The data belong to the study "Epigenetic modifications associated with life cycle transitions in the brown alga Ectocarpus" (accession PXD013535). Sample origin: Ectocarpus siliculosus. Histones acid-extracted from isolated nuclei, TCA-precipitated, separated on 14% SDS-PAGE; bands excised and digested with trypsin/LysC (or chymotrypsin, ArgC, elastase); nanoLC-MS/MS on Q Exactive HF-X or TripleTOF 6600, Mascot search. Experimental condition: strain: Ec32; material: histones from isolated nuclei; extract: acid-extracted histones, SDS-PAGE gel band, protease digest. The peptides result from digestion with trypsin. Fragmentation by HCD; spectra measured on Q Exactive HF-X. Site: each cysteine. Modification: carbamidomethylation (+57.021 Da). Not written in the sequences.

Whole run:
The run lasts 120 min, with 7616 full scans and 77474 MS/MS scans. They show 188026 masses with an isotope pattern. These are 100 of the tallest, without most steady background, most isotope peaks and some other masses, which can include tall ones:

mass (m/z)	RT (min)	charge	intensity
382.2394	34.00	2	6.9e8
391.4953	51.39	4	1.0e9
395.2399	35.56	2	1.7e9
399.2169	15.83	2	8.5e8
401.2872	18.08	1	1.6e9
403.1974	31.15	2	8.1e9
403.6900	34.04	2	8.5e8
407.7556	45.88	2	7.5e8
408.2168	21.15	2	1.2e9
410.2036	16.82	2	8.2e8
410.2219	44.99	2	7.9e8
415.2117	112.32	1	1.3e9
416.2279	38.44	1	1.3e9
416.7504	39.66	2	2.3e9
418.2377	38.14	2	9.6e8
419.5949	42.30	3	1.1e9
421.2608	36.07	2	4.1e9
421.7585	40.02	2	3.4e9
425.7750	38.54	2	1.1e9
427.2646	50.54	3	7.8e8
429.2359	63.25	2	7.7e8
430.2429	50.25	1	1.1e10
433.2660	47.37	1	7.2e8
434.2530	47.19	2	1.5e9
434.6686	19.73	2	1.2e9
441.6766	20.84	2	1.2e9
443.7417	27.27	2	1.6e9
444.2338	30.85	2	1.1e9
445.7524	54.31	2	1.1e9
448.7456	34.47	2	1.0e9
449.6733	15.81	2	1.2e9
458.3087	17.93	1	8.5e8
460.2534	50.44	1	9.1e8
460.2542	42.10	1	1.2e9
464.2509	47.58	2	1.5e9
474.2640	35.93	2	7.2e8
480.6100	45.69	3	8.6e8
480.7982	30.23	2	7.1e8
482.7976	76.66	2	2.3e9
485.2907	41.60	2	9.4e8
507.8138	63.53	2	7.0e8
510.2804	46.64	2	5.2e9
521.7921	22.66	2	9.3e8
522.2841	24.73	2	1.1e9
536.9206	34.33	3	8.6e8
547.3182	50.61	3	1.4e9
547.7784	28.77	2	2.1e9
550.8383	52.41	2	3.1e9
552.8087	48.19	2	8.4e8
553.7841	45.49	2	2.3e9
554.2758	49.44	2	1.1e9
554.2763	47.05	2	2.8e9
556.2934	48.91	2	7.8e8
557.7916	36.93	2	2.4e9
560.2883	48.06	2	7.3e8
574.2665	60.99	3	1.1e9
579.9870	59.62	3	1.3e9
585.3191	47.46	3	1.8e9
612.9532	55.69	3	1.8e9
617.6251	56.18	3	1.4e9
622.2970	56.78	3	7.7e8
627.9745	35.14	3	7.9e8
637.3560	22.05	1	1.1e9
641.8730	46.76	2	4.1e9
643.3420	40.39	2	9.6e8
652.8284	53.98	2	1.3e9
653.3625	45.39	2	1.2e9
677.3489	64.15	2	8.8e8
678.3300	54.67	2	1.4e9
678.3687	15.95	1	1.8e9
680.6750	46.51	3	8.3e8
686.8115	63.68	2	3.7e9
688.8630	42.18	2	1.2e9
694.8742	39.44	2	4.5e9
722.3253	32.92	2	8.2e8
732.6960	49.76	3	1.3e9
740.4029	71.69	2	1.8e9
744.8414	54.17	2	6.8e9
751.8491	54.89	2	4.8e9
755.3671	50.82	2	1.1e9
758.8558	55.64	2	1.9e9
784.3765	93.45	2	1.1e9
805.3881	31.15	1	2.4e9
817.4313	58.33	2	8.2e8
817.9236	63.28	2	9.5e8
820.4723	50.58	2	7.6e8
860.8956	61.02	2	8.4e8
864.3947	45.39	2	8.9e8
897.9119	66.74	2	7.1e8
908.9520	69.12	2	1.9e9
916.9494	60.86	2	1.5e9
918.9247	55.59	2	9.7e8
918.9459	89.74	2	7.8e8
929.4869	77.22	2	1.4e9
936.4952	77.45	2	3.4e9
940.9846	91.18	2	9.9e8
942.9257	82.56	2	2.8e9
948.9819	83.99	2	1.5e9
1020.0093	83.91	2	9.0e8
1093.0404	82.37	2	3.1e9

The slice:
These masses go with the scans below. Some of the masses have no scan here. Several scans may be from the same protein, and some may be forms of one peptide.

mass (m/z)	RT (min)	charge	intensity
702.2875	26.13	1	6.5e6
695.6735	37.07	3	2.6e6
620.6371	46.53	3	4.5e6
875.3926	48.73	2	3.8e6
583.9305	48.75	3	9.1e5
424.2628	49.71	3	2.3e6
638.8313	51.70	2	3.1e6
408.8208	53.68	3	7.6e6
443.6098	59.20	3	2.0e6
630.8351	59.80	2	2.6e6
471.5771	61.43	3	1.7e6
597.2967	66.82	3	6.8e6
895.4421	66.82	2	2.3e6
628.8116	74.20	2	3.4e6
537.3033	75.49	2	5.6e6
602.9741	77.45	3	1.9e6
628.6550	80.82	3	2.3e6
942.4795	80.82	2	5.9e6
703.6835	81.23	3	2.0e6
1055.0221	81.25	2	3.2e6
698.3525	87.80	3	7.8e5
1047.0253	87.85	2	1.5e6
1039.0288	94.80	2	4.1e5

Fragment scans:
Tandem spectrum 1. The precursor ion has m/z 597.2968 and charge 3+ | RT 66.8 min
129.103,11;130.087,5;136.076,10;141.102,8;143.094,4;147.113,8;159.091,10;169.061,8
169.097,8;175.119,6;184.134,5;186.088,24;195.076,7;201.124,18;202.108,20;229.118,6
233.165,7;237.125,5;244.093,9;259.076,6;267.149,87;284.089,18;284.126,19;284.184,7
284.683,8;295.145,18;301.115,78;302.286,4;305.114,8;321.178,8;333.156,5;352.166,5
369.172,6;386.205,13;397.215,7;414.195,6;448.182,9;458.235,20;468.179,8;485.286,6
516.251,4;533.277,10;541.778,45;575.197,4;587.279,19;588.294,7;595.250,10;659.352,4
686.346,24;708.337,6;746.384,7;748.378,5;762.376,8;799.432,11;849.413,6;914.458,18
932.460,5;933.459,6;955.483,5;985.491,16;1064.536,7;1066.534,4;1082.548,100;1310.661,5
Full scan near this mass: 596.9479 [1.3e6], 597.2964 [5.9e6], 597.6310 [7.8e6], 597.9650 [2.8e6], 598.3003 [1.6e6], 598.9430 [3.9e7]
Top candidate: FFGQDIPADIVEHSSK
Conf.: firm, 99%
Source protein: Uncharacterized protein (Esi_0357_0021, D7FZ85)
Interpreted peaks:
  129.103 y1-H2O
  130.087 y1-NH3
  141.102 int PA-CO
  147.113 y1
  169.097 int PA
  186.088 int GQ
  201.124 int DI-CO
  229.118 int DI
  244.093 int QD
  267.149 a2
  284.126 int PAD
  295.145 b2
  301.115 int GQD
  321.178 y3
  333.156 int FGQ
  352.166 b3
  448.182 int FGQD
  458.235 y4
  541.778 y10 2+
  587.279 y5
  595.250 b5
  686.346 y6
  708.337 b6
  748.378 y14 2+
  799.432 y7
  914.458 y8
  985.491 y9
  1064.536 y10-H2O
  1082.548 y10
  1310.661 y12

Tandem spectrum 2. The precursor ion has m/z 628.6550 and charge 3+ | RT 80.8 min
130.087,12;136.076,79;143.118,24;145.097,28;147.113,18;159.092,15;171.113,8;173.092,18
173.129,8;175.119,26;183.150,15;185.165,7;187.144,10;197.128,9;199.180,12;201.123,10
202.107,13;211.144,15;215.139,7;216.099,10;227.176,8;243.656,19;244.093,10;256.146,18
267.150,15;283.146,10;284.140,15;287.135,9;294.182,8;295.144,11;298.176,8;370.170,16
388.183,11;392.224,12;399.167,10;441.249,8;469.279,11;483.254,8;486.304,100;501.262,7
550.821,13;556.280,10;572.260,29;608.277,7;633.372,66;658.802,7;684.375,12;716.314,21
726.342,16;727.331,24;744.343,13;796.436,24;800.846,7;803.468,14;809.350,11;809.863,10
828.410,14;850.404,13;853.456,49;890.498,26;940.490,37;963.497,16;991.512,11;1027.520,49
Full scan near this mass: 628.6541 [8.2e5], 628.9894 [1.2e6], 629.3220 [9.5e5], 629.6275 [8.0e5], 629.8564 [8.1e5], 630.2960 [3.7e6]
Top candidate: TANTIGDALSSGYFPTLR
Conf.: firm, 99%
Source protein: Uncharacterized protein (Esi_0357_0021, D7FZ85)
Interpreted peaks:
  136.076 imm. Y
  143.118 int IG-CO
  145.097 a2
  171.113 int IG
  173.092 b2
  173.129 int LS-CO
  175.119 y1
  187.144 int TI-CO
  197.128 int TI-H2O
  201.123 int LS
  215.139 int TI
  216.099 int NT
  243.656 y4 2+
  244.093 int GDA
  287.135 b3
  370.170 b4-H2O
  388.183 b4
  469.279 y4-NH3
  483.254 b5-H2O
  486.304 y4
  501.262 b5
  633.372 y5
  726.342 b8-H2O
  727.331 b8-NH3
  796.436 y6
  853.456 y7
  940.490 y8
  1027.520 y9

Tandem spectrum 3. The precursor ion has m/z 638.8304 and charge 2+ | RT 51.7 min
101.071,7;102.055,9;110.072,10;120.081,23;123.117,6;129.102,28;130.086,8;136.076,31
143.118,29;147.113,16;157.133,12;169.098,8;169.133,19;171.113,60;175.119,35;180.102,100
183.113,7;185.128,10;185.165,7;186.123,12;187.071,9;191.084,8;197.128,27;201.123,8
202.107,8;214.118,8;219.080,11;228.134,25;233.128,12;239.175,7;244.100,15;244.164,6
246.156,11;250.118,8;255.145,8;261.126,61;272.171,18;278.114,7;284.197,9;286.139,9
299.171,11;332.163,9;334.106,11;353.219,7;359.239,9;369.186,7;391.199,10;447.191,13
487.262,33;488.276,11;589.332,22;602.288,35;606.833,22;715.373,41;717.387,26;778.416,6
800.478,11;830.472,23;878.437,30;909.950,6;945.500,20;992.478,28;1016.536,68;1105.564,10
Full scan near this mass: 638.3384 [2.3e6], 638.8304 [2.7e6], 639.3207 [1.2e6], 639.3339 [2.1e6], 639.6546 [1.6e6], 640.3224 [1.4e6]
Top candidate: LM[Oxidation]ADLQTELAR
Conf.: firm, 99%
Source protein: Uncharacterized protein (Esi_0357_0021, D7FZ85)
Interpreted peaks:
  101.071 imm. Q
  102.055 imm. E
  175.119 y1
  197.128 b2-CH4SO
  233.128 a2
  246.156 y2
  261.126 b2
  332.163 b3
  334.106 int M[Oxidation]AD
  359.239 y3
  447.191 b4
  589.332 y5
  606.833 precursor-CH4SO 2+
  717.387 y6
  830.472 y7
  945.500 y8
  1016.536 y9

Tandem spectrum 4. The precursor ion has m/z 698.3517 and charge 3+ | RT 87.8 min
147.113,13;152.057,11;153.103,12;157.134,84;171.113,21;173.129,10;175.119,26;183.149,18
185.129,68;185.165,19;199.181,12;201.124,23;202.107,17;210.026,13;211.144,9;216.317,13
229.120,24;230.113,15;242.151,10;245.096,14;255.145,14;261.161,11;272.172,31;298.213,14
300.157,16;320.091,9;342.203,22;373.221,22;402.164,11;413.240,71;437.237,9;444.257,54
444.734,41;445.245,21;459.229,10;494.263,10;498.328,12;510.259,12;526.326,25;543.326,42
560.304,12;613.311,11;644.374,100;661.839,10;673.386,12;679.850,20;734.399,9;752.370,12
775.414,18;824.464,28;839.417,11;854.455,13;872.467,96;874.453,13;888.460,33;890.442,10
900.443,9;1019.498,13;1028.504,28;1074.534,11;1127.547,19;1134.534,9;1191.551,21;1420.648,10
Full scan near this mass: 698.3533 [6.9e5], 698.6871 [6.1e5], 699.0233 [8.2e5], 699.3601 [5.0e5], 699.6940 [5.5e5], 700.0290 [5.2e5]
Top candidate: AILDIFTQGDM[Oxidation]PMTVATPR
Conf.: good, 90%
Runners-up: AILDIFTQGDMPM[Oxidation]TVATPR [speculative, 5%]
Too few site-determining ions to place the modification firmly.
Source protein: Uncharacterized protein (Esi_0357_0021, D7FZ85)
Interpreted peaks for the leading candidate:
  157.134 a2
  171.113 int VA
  173.129 int TV-CO
  175.119 y1
  185.129 b2
  201.124 int TV
  229.120 int LD
  230.113 int TQ
  245.096 int M[Oxidation]P
  255.145 y2-NH3
  261.161 int IF
  272.172 y2
  298.213 b3
  320.091 int GDM[Oxidation]
  342.203 int ILD
  373.221 y3
  402.164 int TQGD
  413.240 b4
  444.257 y4
  498.328 a5
  510.259 y9 2+
  526.326 b5
  543.326 y5
  644.374 y6
  673.386 b6
  775.414 y7
  854.455 y8-H2O
  872.467 y8
  1019.498 y9
  1127.547 y11-CH4SO
  1134.534 y10
  1191.551 y11
  1420.648 y13

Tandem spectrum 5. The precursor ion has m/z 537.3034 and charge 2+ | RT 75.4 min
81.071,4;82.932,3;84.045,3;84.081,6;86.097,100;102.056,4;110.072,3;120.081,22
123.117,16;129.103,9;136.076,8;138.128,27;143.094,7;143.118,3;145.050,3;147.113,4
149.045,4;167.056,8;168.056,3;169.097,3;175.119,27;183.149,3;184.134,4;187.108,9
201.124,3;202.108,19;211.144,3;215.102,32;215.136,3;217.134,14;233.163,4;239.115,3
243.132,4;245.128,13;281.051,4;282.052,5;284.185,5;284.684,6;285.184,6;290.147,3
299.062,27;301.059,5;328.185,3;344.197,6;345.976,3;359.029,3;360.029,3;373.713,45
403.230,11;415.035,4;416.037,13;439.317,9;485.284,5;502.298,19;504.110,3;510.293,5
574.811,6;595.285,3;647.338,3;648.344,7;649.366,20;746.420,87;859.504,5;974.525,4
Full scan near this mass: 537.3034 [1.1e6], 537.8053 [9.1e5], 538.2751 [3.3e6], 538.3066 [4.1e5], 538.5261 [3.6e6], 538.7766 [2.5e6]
Top candidate: VDIPFVIDR
Conf.: firm, 99%
Source protein: Uncharacterized protein (Esi_0357_0021, D7FZ85)
Interpreted peaks:
  86.097 imm. L/I
  120.081 imm. F
  175.119 y1
  183.149 int IP-CO
  187.108 a2
  211.144 int IP
  215.102 b2
  217.134 int PF-CO
  245.128 int PF
  290.147 y2
  328.185 b3
  344.197 int PFV
  373.713 y6 2+
  403.230 y3
  502.298 y4
  649.366 y5
  746.420 y6
  859.504 y7
  974.525 y8

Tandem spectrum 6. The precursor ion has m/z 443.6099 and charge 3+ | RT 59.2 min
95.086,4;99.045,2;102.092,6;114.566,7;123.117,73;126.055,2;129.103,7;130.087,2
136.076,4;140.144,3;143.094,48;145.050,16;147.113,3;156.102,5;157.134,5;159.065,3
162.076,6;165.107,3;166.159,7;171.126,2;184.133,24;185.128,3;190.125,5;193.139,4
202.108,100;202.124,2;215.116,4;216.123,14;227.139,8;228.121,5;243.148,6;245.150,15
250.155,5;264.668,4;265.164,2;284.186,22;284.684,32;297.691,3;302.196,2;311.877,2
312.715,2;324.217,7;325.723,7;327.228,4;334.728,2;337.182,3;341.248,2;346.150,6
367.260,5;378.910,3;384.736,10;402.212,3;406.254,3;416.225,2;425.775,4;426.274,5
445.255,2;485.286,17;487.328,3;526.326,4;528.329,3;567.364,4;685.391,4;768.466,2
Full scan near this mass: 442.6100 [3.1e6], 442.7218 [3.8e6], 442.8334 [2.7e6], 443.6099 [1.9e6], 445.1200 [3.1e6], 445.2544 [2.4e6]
Top candidate: IAIKDSTLGGLLK
Conf.: good, 90%
Source protein: Uncharacterized protein (Esi_0357_0021, D7FZ85)
Interpreted peaks:
  129.103 y1-H2O
  130.087 y1-NH3
  147.113 y1
  157.134 a2
  185.128 b2
  487.328 y5

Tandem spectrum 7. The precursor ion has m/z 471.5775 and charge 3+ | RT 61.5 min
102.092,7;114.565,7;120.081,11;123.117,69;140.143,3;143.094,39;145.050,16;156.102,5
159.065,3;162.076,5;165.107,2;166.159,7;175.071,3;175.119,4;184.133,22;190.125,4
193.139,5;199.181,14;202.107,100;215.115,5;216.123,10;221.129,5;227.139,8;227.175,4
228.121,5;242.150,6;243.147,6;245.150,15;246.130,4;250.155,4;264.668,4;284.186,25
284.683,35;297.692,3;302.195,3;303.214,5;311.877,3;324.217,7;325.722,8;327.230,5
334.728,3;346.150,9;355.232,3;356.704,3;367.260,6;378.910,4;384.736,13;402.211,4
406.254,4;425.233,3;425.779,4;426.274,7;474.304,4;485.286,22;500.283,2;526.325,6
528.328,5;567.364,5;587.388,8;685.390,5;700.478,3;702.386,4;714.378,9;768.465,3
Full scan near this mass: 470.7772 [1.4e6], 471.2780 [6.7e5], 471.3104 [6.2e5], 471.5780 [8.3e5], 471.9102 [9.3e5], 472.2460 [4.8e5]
Top candidate: DSLFTFGAGVDKR
Conf.: good, 90%
Source protein: Uncharacterized protein (Esi_0357_0021, D7FZ85)
Interpreted peaks:
  120.081 imm. F
  175.071 a2
  175.119 y1
  250.155 y4-H2O 2+
  303.214 y2
  425.233 y8 2+
  500.283 y4-NH3
  702.386 y7

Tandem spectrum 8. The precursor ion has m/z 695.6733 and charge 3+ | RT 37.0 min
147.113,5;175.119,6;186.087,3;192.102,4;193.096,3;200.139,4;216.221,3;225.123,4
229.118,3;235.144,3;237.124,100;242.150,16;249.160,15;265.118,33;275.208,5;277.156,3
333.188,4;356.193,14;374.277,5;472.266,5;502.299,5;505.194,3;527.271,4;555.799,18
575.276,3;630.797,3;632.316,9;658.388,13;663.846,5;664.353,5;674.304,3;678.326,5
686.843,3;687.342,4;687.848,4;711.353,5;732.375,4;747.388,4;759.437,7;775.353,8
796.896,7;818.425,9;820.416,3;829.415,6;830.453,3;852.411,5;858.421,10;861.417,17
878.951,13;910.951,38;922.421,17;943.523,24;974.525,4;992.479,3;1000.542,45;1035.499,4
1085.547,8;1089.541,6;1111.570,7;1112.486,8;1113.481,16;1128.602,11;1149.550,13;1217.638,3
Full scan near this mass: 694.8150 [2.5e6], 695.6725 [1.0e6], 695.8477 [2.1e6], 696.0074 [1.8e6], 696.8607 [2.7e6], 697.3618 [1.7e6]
Top candidate: TYVEEM[Oxidation]VKDGVAEEDVKK
Conf.: firm, 99%
Source protein: Uncharacterized protein (Esi_0357_0021, D7FZ85)
Interpreted peaks:
  147.113 y1
  237.124 a2
  265.118 b2
  275.208 y2
  374.277 y3
  505.194 int VEEM[Oxidation]
  732.375 y13 2+
  747.388 y6
  796.896 y14 2+
  818.425 y7
  829.415 y15-CH4SO 2+
  852.411 y15-H2O 2+
  861.417 y15 2+
  878.951 y16-CH4SO 2+
  910.951 y16 2+
  974.525 y9
  992.479 y17 2+
  1089.541 y10
  1217.638 y11
Probably co-isolated: LQNIFTM[Oxidation]GHGTR (2+, m/z 695.85): y1 175.119, b2 242.150, y3 333.188, b3 356.193, y5 527.271, y6 674.304, y7 775.353, y8 922.421, y9 1035.499, y10 1149.550

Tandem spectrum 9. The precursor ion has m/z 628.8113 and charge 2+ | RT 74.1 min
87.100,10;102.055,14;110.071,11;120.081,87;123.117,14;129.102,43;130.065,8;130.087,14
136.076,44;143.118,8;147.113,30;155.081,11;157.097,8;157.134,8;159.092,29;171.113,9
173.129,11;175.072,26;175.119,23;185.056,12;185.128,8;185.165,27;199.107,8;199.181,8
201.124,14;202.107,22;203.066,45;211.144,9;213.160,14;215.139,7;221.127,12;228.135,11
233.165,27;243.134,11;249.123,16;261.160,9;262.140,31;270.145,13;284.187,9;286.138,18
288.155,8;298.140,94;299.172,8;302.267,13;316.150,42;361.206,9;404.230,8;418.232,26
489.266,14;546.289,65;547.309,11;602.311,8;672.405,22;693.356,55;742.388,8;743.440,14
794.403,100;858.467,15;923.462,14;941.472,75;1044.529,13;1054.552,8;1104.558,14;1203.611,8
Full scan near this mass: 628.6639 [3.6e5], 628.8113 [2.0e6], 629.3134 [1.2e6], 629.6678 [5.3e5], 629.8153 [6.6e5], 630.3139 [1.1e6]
Top candidate: DSLFTFGAGVDK
Conf.: firm, 99%
Source protein: Uncharacterized protein (Esi_0357_0021, D7FZ85)
Interpreted peaks:
  120.081 imm. F
  129.102 y1-H2O
  130.087 y1-NH3
  147.113 y1
  157.097 int GV
  173.129 int SL-CO
  175.072 a2
  185.056 b2-H2O
  201.124 int SL
  203.066 b2
  221.127 int FT-CO
  228.135 int AGV
  233.165 int LF-CO
  249.123 int FT
  261.160 int LF
  262.140 y2
  288.155 a3
  298.140 b3-H2O
  316.150 b3
  361.206 y3
  418.232 y4
  489.266 y5
  546.289 y6
  693.356 y7
  794.403 y8
  923.462 y9-H2O
  941.472 y9
  1054.552 y10

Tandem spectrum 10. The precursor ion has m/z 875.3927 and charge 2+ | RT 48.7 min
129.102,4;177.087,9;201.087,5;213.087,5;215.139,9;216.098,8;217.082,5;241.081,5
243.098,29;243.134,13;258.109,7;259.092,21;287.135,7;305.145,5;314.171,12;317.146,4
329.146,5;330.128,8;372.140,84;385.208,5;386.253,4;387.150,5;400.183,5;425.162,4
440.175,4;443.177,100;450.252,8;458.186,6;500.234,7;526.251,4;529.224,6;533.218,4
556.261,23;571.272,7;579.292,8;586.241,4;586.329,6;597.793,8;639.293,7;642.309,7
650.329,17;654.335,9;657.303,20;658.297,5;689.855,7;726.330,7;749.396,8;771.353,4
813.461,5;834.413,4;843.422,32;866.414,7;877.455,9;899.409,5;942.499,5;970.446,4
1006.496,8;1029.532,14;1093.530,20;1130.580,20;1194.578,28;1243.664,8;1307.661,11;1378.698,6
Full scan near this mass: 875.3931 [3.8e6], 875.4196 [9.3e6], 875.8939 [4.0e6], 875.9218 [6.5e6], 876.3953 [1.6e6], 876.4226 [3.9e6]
Top candidate: LEAADAAEGAAATDTSQTG
Conf.: good, 90%
Source protein: Uncharacterized protein (Esi_0357_0021, D7FZ85)
Interpreted peaks:
  177.087 y2
  215.139 a2
  243.134 b2
  287.135 y3-H2O
  305.145 y3
  314.171 b3
  385.208 b4
  500.234 b5
  571.272 b6
  642.309 b7
  771.353 b8
  899.409 b10
  970.446 b11

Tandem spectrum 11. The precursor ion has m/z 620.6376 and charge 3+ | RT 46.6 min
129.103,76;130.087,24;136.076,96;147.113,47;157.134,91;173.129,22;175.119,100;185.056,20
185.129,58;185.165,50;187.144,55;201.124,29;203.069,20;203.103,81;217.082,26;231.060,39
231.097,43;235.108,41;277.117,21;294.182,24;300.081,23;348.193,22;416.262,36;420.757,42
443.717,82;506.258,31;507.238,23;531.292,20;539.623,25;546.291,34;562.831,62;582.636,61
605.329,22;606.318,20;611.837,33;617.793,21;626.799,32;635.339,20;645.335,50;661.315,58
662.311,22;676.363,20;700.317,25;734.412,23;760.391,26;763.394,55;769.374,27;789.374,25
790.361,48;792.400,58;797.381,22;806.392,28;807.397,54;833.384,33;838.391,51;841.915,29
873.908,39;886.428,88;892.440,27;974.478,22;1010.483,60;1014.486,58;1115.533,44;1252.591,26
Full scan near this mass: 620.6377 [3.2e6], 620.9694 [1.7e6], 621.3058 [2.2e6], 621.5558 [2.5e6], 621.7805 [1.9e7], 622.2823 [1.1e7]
Top candidate: IAYLM[Oxidation]HTGAPQDELER
Conf.: firm, 99%
Source protein: Uncharacterized protein (Esi_0357_0021, D7FZ85)
Interpreted peaks:
  136.076 imm. Y
  157.134 a2
  175.119 y1
  185.129 b2
  348.193 b3
  443.717 y7 2+
  546.291 y4
  617.793 y11-H2O 2+
  626.799 y11 2+
  661.315 y5
  700.317 y12 2+
  789.374 y6
  806.392 y14-CH4SO 2+
  838.391 y14 2+
  841.915 y15-CH4SO 2+
  873.908 y15 2+
  886.428 y7
  974.478 b9
  1014.486 y9
  1115.533 y10
  1252.591 y11

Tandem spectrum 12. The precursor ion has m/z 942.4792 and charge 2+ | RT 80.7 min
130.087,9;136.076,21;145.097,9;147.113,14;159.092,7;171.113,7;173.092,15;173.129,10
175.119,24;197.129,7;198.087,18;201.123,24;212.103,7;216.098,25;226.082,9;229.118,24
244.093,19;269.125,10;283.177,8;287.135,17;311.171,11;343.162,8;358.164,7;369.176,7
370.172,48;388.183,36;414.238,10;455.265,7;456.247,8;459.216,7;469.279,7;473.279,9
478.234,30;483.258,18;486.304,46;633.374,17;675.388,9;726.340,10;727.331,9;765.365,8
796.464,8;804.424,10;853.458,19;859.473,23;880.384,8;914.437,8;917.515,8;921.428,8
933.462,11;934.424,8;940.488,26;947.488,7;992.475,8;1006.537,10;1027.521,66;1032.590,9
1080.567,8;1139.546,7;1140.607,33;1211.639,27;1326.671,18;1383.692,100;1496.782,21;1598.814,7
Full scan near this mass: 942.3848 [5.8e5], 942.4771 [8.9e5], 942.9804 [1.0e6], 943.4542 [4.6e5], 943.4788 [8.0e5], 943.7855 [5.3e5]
Same neutral mass as scan 2, at another charge and at about the same time. Shared peaks include scan 2's b3, b4, y1, y4, y5, y7, y8 and y9.
Top candidate: TANTIGDALSSGYFPTLR
Conf.: firm, 99%
Source protein: Uncharacterized protein (Esi_0357_0021, D7FZ85)
Interpreted peaks:
  136.076 imm. Y
  145.097 a2
  171.113 int IG
  173.092 b2
  173.129 int LS-CO
  175.119 y1
  198.087 int NT-H2O
  201.123 int LS
  216.098 int NT
  244.093 int GDA
  269.125 b3-H2O
  287.135 b3
  370.172 b4-H2O
  388.183 b4
  469.279 y4-NH3
  483.258 b5-H2O
  486.304 y4
  633.374 y5
  726.340 b8-H2O
  727.331 b8-NH3
  853.458 y7
  940.488 y8
  1027.521 y9
  1140.607 y10
  1211.639 y11
  1326.671 y12
  1383.692 y13
  1496.782 y14

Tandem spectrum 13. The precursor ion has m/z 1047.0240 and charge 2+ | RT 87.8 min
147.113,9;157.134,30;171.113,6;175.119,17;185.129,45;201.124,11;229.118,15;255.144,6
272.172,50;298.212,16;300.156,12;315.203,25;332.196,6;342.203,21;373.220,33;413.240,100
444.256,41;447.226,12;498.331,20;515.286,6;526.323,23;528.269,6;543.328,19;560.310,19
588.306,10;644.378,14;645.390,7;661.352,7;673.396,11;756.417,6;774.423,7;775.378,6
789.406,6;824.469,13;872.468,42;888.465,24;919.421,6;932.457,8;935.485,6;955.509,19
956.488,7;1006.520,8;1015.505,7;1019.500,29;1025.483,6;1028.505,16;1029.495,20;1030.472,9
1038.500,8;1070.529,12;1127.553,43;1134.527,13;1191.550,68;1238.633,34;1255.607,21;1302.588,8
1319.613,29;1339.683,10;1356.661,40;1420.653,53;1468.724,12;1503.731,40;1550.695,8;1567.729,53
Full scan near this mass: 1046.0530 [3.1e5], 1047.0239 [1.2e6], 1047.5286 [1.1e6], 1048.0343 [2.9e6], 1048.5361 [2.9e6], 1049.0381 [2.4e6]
Same neutral mass as scan 4, at another charge and at about the same time. The peaks in common include scan 4's y4, y5, y6, y8, y9, y10, y11 and y13.
Top candidate: AILDIFTQGDM[Oxidation]PMTVATPR
Conf.: good, 95%
Runners-up: AILDIFTQGDMPM[Oxidation]TVATPR [speculative, 5%]
Too few site-determining ions to place the modification firmly.
Source protein: Uncharacterized protein (Esi_0357_0021, D7FZ85)
Interpreted peaks for the leading candidate:
  157.134 a2
  171.113 int VA
  175.119 y1
  185.129 b2
  201.124 int TV
  229.118 int LD
  255.144 y2-NH3
  272.172 y2
  298.212 b3
  342.203 int ILD
  373.220 y3
  413.240 b4
  444.256 y4
  498.331 a5
  526.323 b5
  543.328 y5
  644.378 y6
  673.396 b6
  872.468 y8
  955.509 y9-CH4SO
  1019.500 y9
  1070.529 y10-CH4SO
  1127.553 y11-CH4SO
  1134.527 y10
  1191.550 y11
  1255.607 y12-CH4SO
  1302.588 y12-NH3
  1319.613 y12
  1356.661 y13-CH4SO
  1420.653 y13
  1503.731 y14-CH4SO
  1567.729 y14

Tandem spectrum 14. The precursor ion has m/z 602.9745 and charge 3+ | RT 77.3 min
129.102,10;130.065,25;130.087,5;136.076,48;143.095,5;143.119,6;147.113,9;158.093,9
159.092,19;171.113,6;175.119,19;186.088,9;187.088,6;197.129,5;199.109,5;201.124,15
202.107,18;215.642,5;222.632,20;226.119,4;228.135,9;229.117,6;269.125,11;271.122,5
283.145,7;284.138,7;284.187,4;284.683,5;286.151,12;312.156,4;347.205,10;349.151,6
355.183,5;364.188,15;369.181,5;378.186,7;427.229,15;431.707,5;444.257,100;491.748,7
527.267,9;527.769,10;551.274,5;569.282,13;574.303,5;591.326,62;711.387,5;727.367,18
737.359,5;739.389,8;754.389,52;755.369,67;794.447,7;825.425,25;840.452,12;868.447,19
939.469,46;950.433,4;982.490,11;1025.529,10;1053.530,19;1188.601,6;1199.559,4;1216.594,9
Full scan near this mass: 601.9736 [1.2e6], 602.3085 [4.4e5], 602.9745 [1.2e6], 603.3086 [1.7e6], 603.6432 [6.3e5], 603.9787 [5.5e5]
Top candidate: ERPWWINAYFPATR
Conf.: firm, 99%
Source protein: Uncharacterized protein (Esi_0357_0021, D7FZ85)
Interpreted peaks:
  136.076 imm. Y
  158.093 y1-NH3
  159.092 imm. W
  175.119 y1
  186.088 int NA
  222.632 y4 2+
  228.135 int IN
  269.125 b2-NH3
  284.138 int PW
  286.151 b2
  347.205 y3
  349.151 int NAY
  369.181 b5-H2O 2+
  378.186 b5 2+
  427.229 y4-NH3
  444.257 y4
  491.748 b7 2+
  527.267 b8 2+
  527.769 b8 2+ isotope
  551.274 b4-H2O
  569.282 b4
  574.303 y5-NH3
  591.326 y5
  727.367 a5
  737.359 b5-H2O
  754.389 y6
  755.369 b5
  825.425 y7
  840.452 a6
  868.447 b6
  939.469 y8
  982.490 b7
  1025.529 a8
  1053.530 b8
  1188.601 a9
  1199.559 b9-NH3
  1216.594 b9

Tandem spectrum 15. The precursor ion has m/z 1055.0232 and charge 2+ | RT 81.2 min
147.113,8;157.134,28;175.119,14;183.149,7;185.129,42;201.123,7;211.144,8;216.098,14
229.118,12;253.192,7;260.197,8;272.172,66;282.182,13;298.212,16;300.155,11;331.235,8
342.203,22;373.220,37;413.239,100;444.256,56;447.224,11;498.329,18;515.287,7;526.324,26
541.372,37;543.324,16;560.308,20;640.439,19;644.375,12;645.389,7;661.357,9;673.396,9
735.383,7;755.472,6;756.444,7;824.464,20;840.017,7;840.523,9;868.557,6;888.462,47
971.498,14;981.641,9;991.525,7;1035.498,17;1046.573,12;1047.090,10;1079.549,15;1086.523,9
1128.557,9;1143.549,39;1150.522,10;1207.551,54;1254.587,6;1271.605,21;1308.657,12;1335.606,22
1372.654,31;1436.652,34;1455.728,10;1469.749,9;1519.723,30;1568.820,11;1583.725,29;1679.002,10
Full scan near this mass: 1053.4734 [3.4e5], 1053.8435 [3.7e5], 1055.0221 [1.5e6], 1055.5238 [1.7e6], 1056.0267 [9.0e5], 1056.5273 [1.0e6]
Compared with scan 13, the neutral mass is about 16.00 Da heavier. Shared peaks include that scan's b5, b6, y1, y2, y3, y4, y5 and y6. Shifted by that mass: scan 13's y8 to 888.462, y9 to 1035.498, y10 to 1150.522, y11 to 1207.551, y12 to 1335.606.
Top candidate: AILDIFTQGDM[Oxidation]PM[Oxidation]TVATPR
Conf.: firm, 99%
Source protein: Uncharacterized protein (Esi_0357_0021, D7FZ85)
Interpreted peaks:
  157.134 a2
  175.119 y1
  185.129 b2
  201.123 int TV
  229.118 int LD
  272.172 y2
  298.212 b3
  342.203 int ILD
  373.220 y3
  413.239 b4
  444.256 y4
  498.329 a5
  526.324 b5
  543.324 y5
  644.375 y6
  673.396 b6
  824.464 y8-CH4SO
  888.462 y8
  971.498 y9-CH4SO
  1035.498 y9
  1086.523 y10-CH4SO
  1143.549 y11-CH4SO
  1150.522 y10
  1207.551 y11
  1271.605 y12-CH4SO
  1335.606 y12
  1372.654 y13-CH4SO
  1436.652 y13
  1519.723 y14-CH4SO
  1583.725 y14

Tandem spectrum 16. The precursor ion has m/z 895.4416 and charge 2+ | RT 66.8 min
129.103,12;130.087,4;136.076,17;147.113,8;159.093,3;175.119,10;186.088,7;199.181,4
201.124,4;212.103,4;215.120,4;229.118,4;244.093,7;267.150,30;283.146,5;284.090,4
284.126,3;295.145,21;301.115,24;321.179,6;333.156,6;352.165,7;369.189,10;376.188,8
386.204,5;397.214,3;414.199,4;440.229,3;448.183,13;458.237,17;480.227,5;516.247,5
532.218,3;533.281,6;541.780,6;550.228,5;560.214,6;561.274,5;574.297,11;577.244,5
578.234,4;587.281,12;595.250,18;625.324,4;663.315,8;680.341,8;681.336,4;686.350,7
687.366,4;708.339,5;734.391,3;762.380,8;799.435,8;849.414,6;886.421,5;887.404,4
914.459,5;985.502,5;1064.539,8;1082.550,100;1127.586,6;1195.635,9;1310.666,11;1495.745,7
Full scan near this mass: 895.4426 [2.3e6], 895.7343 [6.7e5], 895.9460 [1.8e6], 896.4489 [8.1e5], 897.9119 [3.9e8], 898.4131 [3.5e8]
The same neutral mass as scan 1, in a different charge state and at about the same time. Shared peaks include that scan's y5, y6, y7, y8, y9, y10, y10 2+ and y12.
Top candidate: FFGQDIPADIVEHSSK
Conf.: firm, 99%
Source protein: Uncharacterized protein (Esi_0357_0021, D7FZ85)
Interpreted peaks:
  129.103 y1-H2O
  130.087 y1-NH3
  147.113 y1
  186.088 int GQ
  201.124 int DI-CO
  229.118 int DI
  244.093 int QD
  267.150 a2
  284.126 int PAD
  295.145 b2
  301.115 int GQD
  321.179 y3
  333.156 int FGQ
  352.165 b3
  414.199 int GQDI
  440.229 y4-H2O
  448.183 int FGQD
  458.237 y4
  480.227 b4
  541.780 y10 2+
  577.244 b5-H2O
  587.281 y5
  595.250 b5
  625.324 int PADIVE
  680.341 a6
  686.350 y6
  708.339 b6
  799.435 y7
  914.459 y8
  985.502 y9
  1064.539 y10-H2O
  1082.550 y10
  1195.635 y11
  1310.666 y12
  1495.745 y14

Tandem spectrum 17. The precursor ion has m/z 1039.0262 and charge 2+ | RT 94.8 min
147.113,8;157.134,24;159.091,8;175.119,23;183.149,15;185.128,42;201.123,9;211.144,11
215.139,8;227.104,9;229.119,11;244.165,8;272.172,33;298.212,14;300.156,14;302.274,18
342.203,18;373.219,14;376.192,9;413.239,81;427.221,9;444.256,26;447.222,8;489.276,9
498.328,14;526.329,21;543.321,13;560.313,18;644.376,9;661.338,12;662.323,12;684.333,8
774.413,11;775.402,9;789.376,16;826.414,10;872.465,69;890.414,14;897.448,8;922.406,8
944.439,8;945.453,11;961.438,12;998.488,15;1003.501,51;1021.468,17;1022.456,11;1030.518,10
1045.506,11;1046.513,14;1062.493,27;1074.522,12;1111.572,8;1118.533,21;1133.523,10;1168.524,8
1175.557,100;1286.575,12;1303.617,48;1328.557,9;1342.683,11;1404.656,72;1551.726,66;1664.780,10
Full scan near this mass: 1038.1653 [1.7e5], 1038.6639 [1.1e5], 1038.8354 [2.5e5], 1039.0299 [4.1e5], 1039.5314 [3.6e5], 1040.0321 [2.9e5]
Against scan 4, this peptide measures about 16.00 Da lighter. The peaks in common include scan 4's y1, y2, y3, y4, y5, y6, y7 and y8. Moved by the same mass: that scan's y9 to 1003.501, y10 to 1118.533, y11 to 1175.557, y13 to 1404.656.
Top candidate: AILDIFTQGDMPMTVATPR
Conf.: firm, 99%
Source protein: Uncharacterized protein (Esi_0357_0021, D7FZ85)
Interpreted peaks:
  157.134 a2
  175.119 y1
  185.128 b2
  201.123 int TV
  229.119 int LD
  272.172 y2
  298.212 b3
  342.203 int ILD
  373.219 y3
  413.239 b4
  444.256 y4
  498.328 a5
  526.329 b5
  543.321 y5
  644.376 y6
  775.402 y7
  872.465 y8
  890.414 y16 2+
  1003.501 y9
  1030.518 precursor-NH3 2+
  1118.533 y10
  1175.557 y11
  1286.575 y12-NH3
  1303.617 y12
  1404.656 y13
  1551.726 y14

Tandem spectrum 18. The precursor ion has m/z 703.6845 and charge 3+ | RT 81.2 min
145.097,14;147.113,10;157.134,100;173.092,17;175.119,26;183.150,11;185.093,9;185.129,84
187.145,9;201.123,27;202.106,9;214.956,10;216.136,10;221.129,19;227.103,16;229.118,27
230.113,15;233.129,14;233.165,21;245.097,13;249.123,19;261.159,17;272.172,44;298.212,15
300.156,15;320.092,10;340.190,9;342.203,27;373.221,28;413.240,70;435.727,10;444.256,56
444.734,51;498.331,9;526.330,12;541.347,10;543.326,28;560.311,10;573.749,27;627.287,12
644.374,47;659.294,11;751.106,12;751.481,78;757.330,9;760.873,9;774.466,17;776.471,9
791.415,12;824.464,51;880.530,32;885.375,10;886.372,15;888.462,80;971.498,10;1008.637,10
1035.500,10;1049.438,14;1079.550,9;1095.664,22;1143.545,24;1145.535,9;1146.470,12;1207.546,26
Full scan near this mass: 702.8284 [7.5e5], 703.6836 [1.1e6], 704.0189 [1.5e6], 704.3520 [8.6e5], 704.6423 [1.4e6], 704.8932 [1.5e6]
Same neutral mass as scan 15, in a different charge state and at about the same time. The peaks in common include scan 15's y2, y3, y4, y5, y6, y8, y9 and y11.
Top candidate: AILDIFTQGDM[Oxidation]PM[Oxidation]TVATPR
Conf.: firm, 99%
Source protein: Uncharacterized protein (Esi_0357_0021, D7FZ85)
Interpreted peaks:
  145.097 int AT-CO
  157.134 a2
  173.092 int AT
  175.119 y1
  185.129 b2
  201.123 int TV
  221.129 int FT-CO
  229.118 int LD
  230.113 int TQ
  233.165 int IF-CO
  245.097 int M[Oxidation]P
  249.123 int FT
  261.159 int IF
  272.172 y2
  298.212 b3
  320.092 int GDM[Oxidation]
  342.203 int ILD
  373.221 y3
  413.240 b4
  435.727 y8-H2O 2+
  444.256 y4
  444.734 y8 2+
  498.331 a5
  526.330 b5
  543.326 y5
  644.374 y6
  659.294 y12-H2O 2+
  791.415 y7
  824.464 y8-CH4SO
  888.462 y8
  971.498 y9-CH4SO
  1035.500 y9
  1143.545 y11-CH4SO
  1207.546 y11

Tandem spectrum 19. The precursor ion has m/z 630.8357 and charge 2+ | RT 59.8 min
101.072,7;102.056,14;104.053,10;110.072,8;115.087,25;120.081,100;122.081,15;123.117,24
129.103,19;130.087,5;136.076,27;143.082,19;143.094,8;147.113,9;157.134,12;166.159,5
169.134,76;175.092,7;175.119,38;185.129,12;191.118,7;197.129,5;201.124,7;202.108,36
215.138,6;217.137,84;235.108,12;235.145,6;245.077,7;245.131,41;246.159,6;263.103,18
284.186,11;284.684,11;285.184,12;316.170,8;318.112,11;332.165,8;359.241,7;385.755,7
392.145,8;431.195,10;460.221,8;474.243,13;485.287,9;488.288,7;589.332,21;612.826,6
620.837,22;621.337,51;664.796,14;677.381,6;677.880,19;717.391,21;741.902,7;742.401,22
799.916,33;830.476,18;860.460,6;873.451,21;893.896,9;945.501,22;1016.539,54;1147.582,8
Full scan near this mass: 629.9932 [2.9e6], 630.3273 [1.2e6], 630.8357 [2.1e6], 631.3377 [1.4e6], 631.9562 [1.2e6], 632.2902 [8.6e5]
Relative to scan 3, this peptide measures about 15.99 Da lighter. The peaks in common include scan 3's y1, y2, y3, y5, y6, y7, y8 and y9. Moved by the same mass: that scan's b2 to 245.131, b3 to 316.170, b4 to 431.195.
Top candidate: LMADLQTELAR
Conf.: firm, 99%
Source protein: Uncharacterized protein (Esi_0357_0021, D7FZ85)
Interpreted peaks:
  101.072 imm. Q
  102.056 imm. E
  104.053 imm. M
  175.119 y1
  217.137 a2
  245.131 b2
  246.159 y2
  316.170 b3
  318.112 int MAD
  359.241 y3
  431.195 b4
  488.288 y4
  589.332 y5
  717.391 y6
  830.476 y7
  945.501 y8
  1016.539 y9
  1147.582 y10

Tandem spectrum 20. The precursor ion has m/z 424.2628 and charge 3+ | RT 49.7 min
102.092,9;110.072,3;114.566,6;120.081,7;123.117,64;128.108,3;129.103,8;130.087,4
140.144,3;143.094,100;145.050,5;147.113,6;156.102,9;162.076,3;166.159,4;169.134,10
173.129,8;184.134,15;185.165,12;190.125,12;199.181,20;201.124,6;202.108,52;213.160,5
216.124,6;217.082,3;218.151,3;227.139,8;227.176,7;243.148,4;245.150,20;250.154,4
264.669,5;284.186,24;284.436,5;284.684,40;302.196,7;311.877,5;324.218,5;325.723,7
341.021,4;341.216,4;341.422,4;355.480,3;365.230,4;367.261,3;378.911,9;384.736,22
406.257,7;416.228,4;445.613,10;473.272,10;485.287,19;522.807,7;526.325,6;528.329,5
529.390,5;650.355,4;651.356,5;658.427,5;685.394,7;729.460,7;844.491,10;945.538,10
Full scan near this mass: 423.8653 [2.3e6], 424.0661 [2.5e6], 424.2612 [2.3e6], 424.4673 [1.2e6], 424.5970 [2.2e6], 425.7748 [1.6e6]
Top candidate: ILVTDAELIRK
Conf.: good, 90%
Source protein: Uncharacterized protein (Esi_0357_0021, D7FZ85)
Interpreted peaks:
  129.103 y1-H2O
  130.087 y1-NH3
  147.113 y1
  199.181 a2
  227.176 b2
  473.272 y8 2+
  522.807 y9 2+
  658.427 y5
  729.460 y6
  844.491 y7
  945.538 y8

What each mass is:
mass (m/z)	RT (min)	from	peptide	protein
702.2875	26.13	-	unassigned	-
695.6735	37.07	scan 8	TYVEEM[Oxidation]VKDGVAEEDVKK	Uncharacterized protein (D7FZ85)
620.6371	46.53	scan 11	IAYLM[Oxidation]HTGAPQDELER	Uncharacterized protein (D7FZ85)
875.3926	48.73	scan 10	LEAADAAEGAAATDTSQTG	Uncharacterized protein (D7FZ85)
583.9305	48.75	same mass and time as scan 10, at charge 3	LEAADAAEGAAATDTSQTG	Uncharacterized protein (D7FZ85)
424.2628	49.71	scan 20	ILVTDAELIRK	Uncharacterized protein (D7FZ85)
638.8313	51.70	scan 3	LM[Oxidation]ADLQTELAR	Uncharacterized protein (D7FZ85)
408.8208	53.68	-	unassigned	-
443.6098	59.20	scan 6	IAIKDSTLGGLLK	Uncharacterized protein (D7FZ85)
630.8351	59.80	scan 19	LMADLQTELAR	Uncharacterized protein (D7FZ85)
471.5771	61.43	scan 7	DSLFTFGAGVDKR	Uncharacterized protein (D7FZ85)
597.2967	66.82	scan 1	FFGQDIPADIVEHSSK	Uncharacterized protein (D7FZ85)
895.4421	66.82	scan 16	FFGQDIPADIVEHSSK	Uncharacterized protein (D7FZ85)
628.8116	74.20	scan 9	DSLFTFGAGVDK	Uncharacterized protein (D7FZ85)
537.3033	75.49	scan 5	VDIPFVIDR	Uncharacterized protein (D7FZ85)
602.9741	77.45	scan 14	ERPWWINAYFPATR	Uncharacterized protein (D7FZ85)
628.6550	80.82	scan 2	TANTIGDALSSGYFPTLR	Uncharacterized protein (D7FZ85)
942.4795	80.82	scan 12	TANTIGDALSSGYFPTLR	Uncharacterized protein (D7FZ85)
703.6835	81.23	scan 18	AILDIFTQGDM[Oxidation]PM[Oxidation]TVATPR	Uncharacterized protein (D7FZ85)
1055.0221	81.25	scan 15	AILDIFTQGDM[Oxidation]PM[Oxidation]TVATPR	Uncharacterized protein (D7FZ85)
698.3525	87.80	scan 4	AILDIFTQGDM[Oxidation]PMTVATPR (site uncertain)	Uncharacterized protein (D7FZ85)
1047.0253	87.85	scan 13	AILDIFTQGDM[Oxidation]PMTVATPR (site uncertain)	Uncharacterized protein (D7FZ85)
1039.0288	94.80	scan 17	AILDIFTQGDMPMTVATPR	Uncharacterized protein (D7FZ85)

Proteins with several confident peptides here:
- Scans 1, 2, 3, 4, 5, 6, 7, 8, 9, 10, 11, 12, 13, 14, 15, 16, 17, 18, 19 and 20: 13 peptides of Uncharacterized protein (Esi_0357_0021, D7FZ85). These scans cover residues 23-42, 59-72, 97-130, 140-173, 224-255, 278-290 and 301-330 of its 330 residues.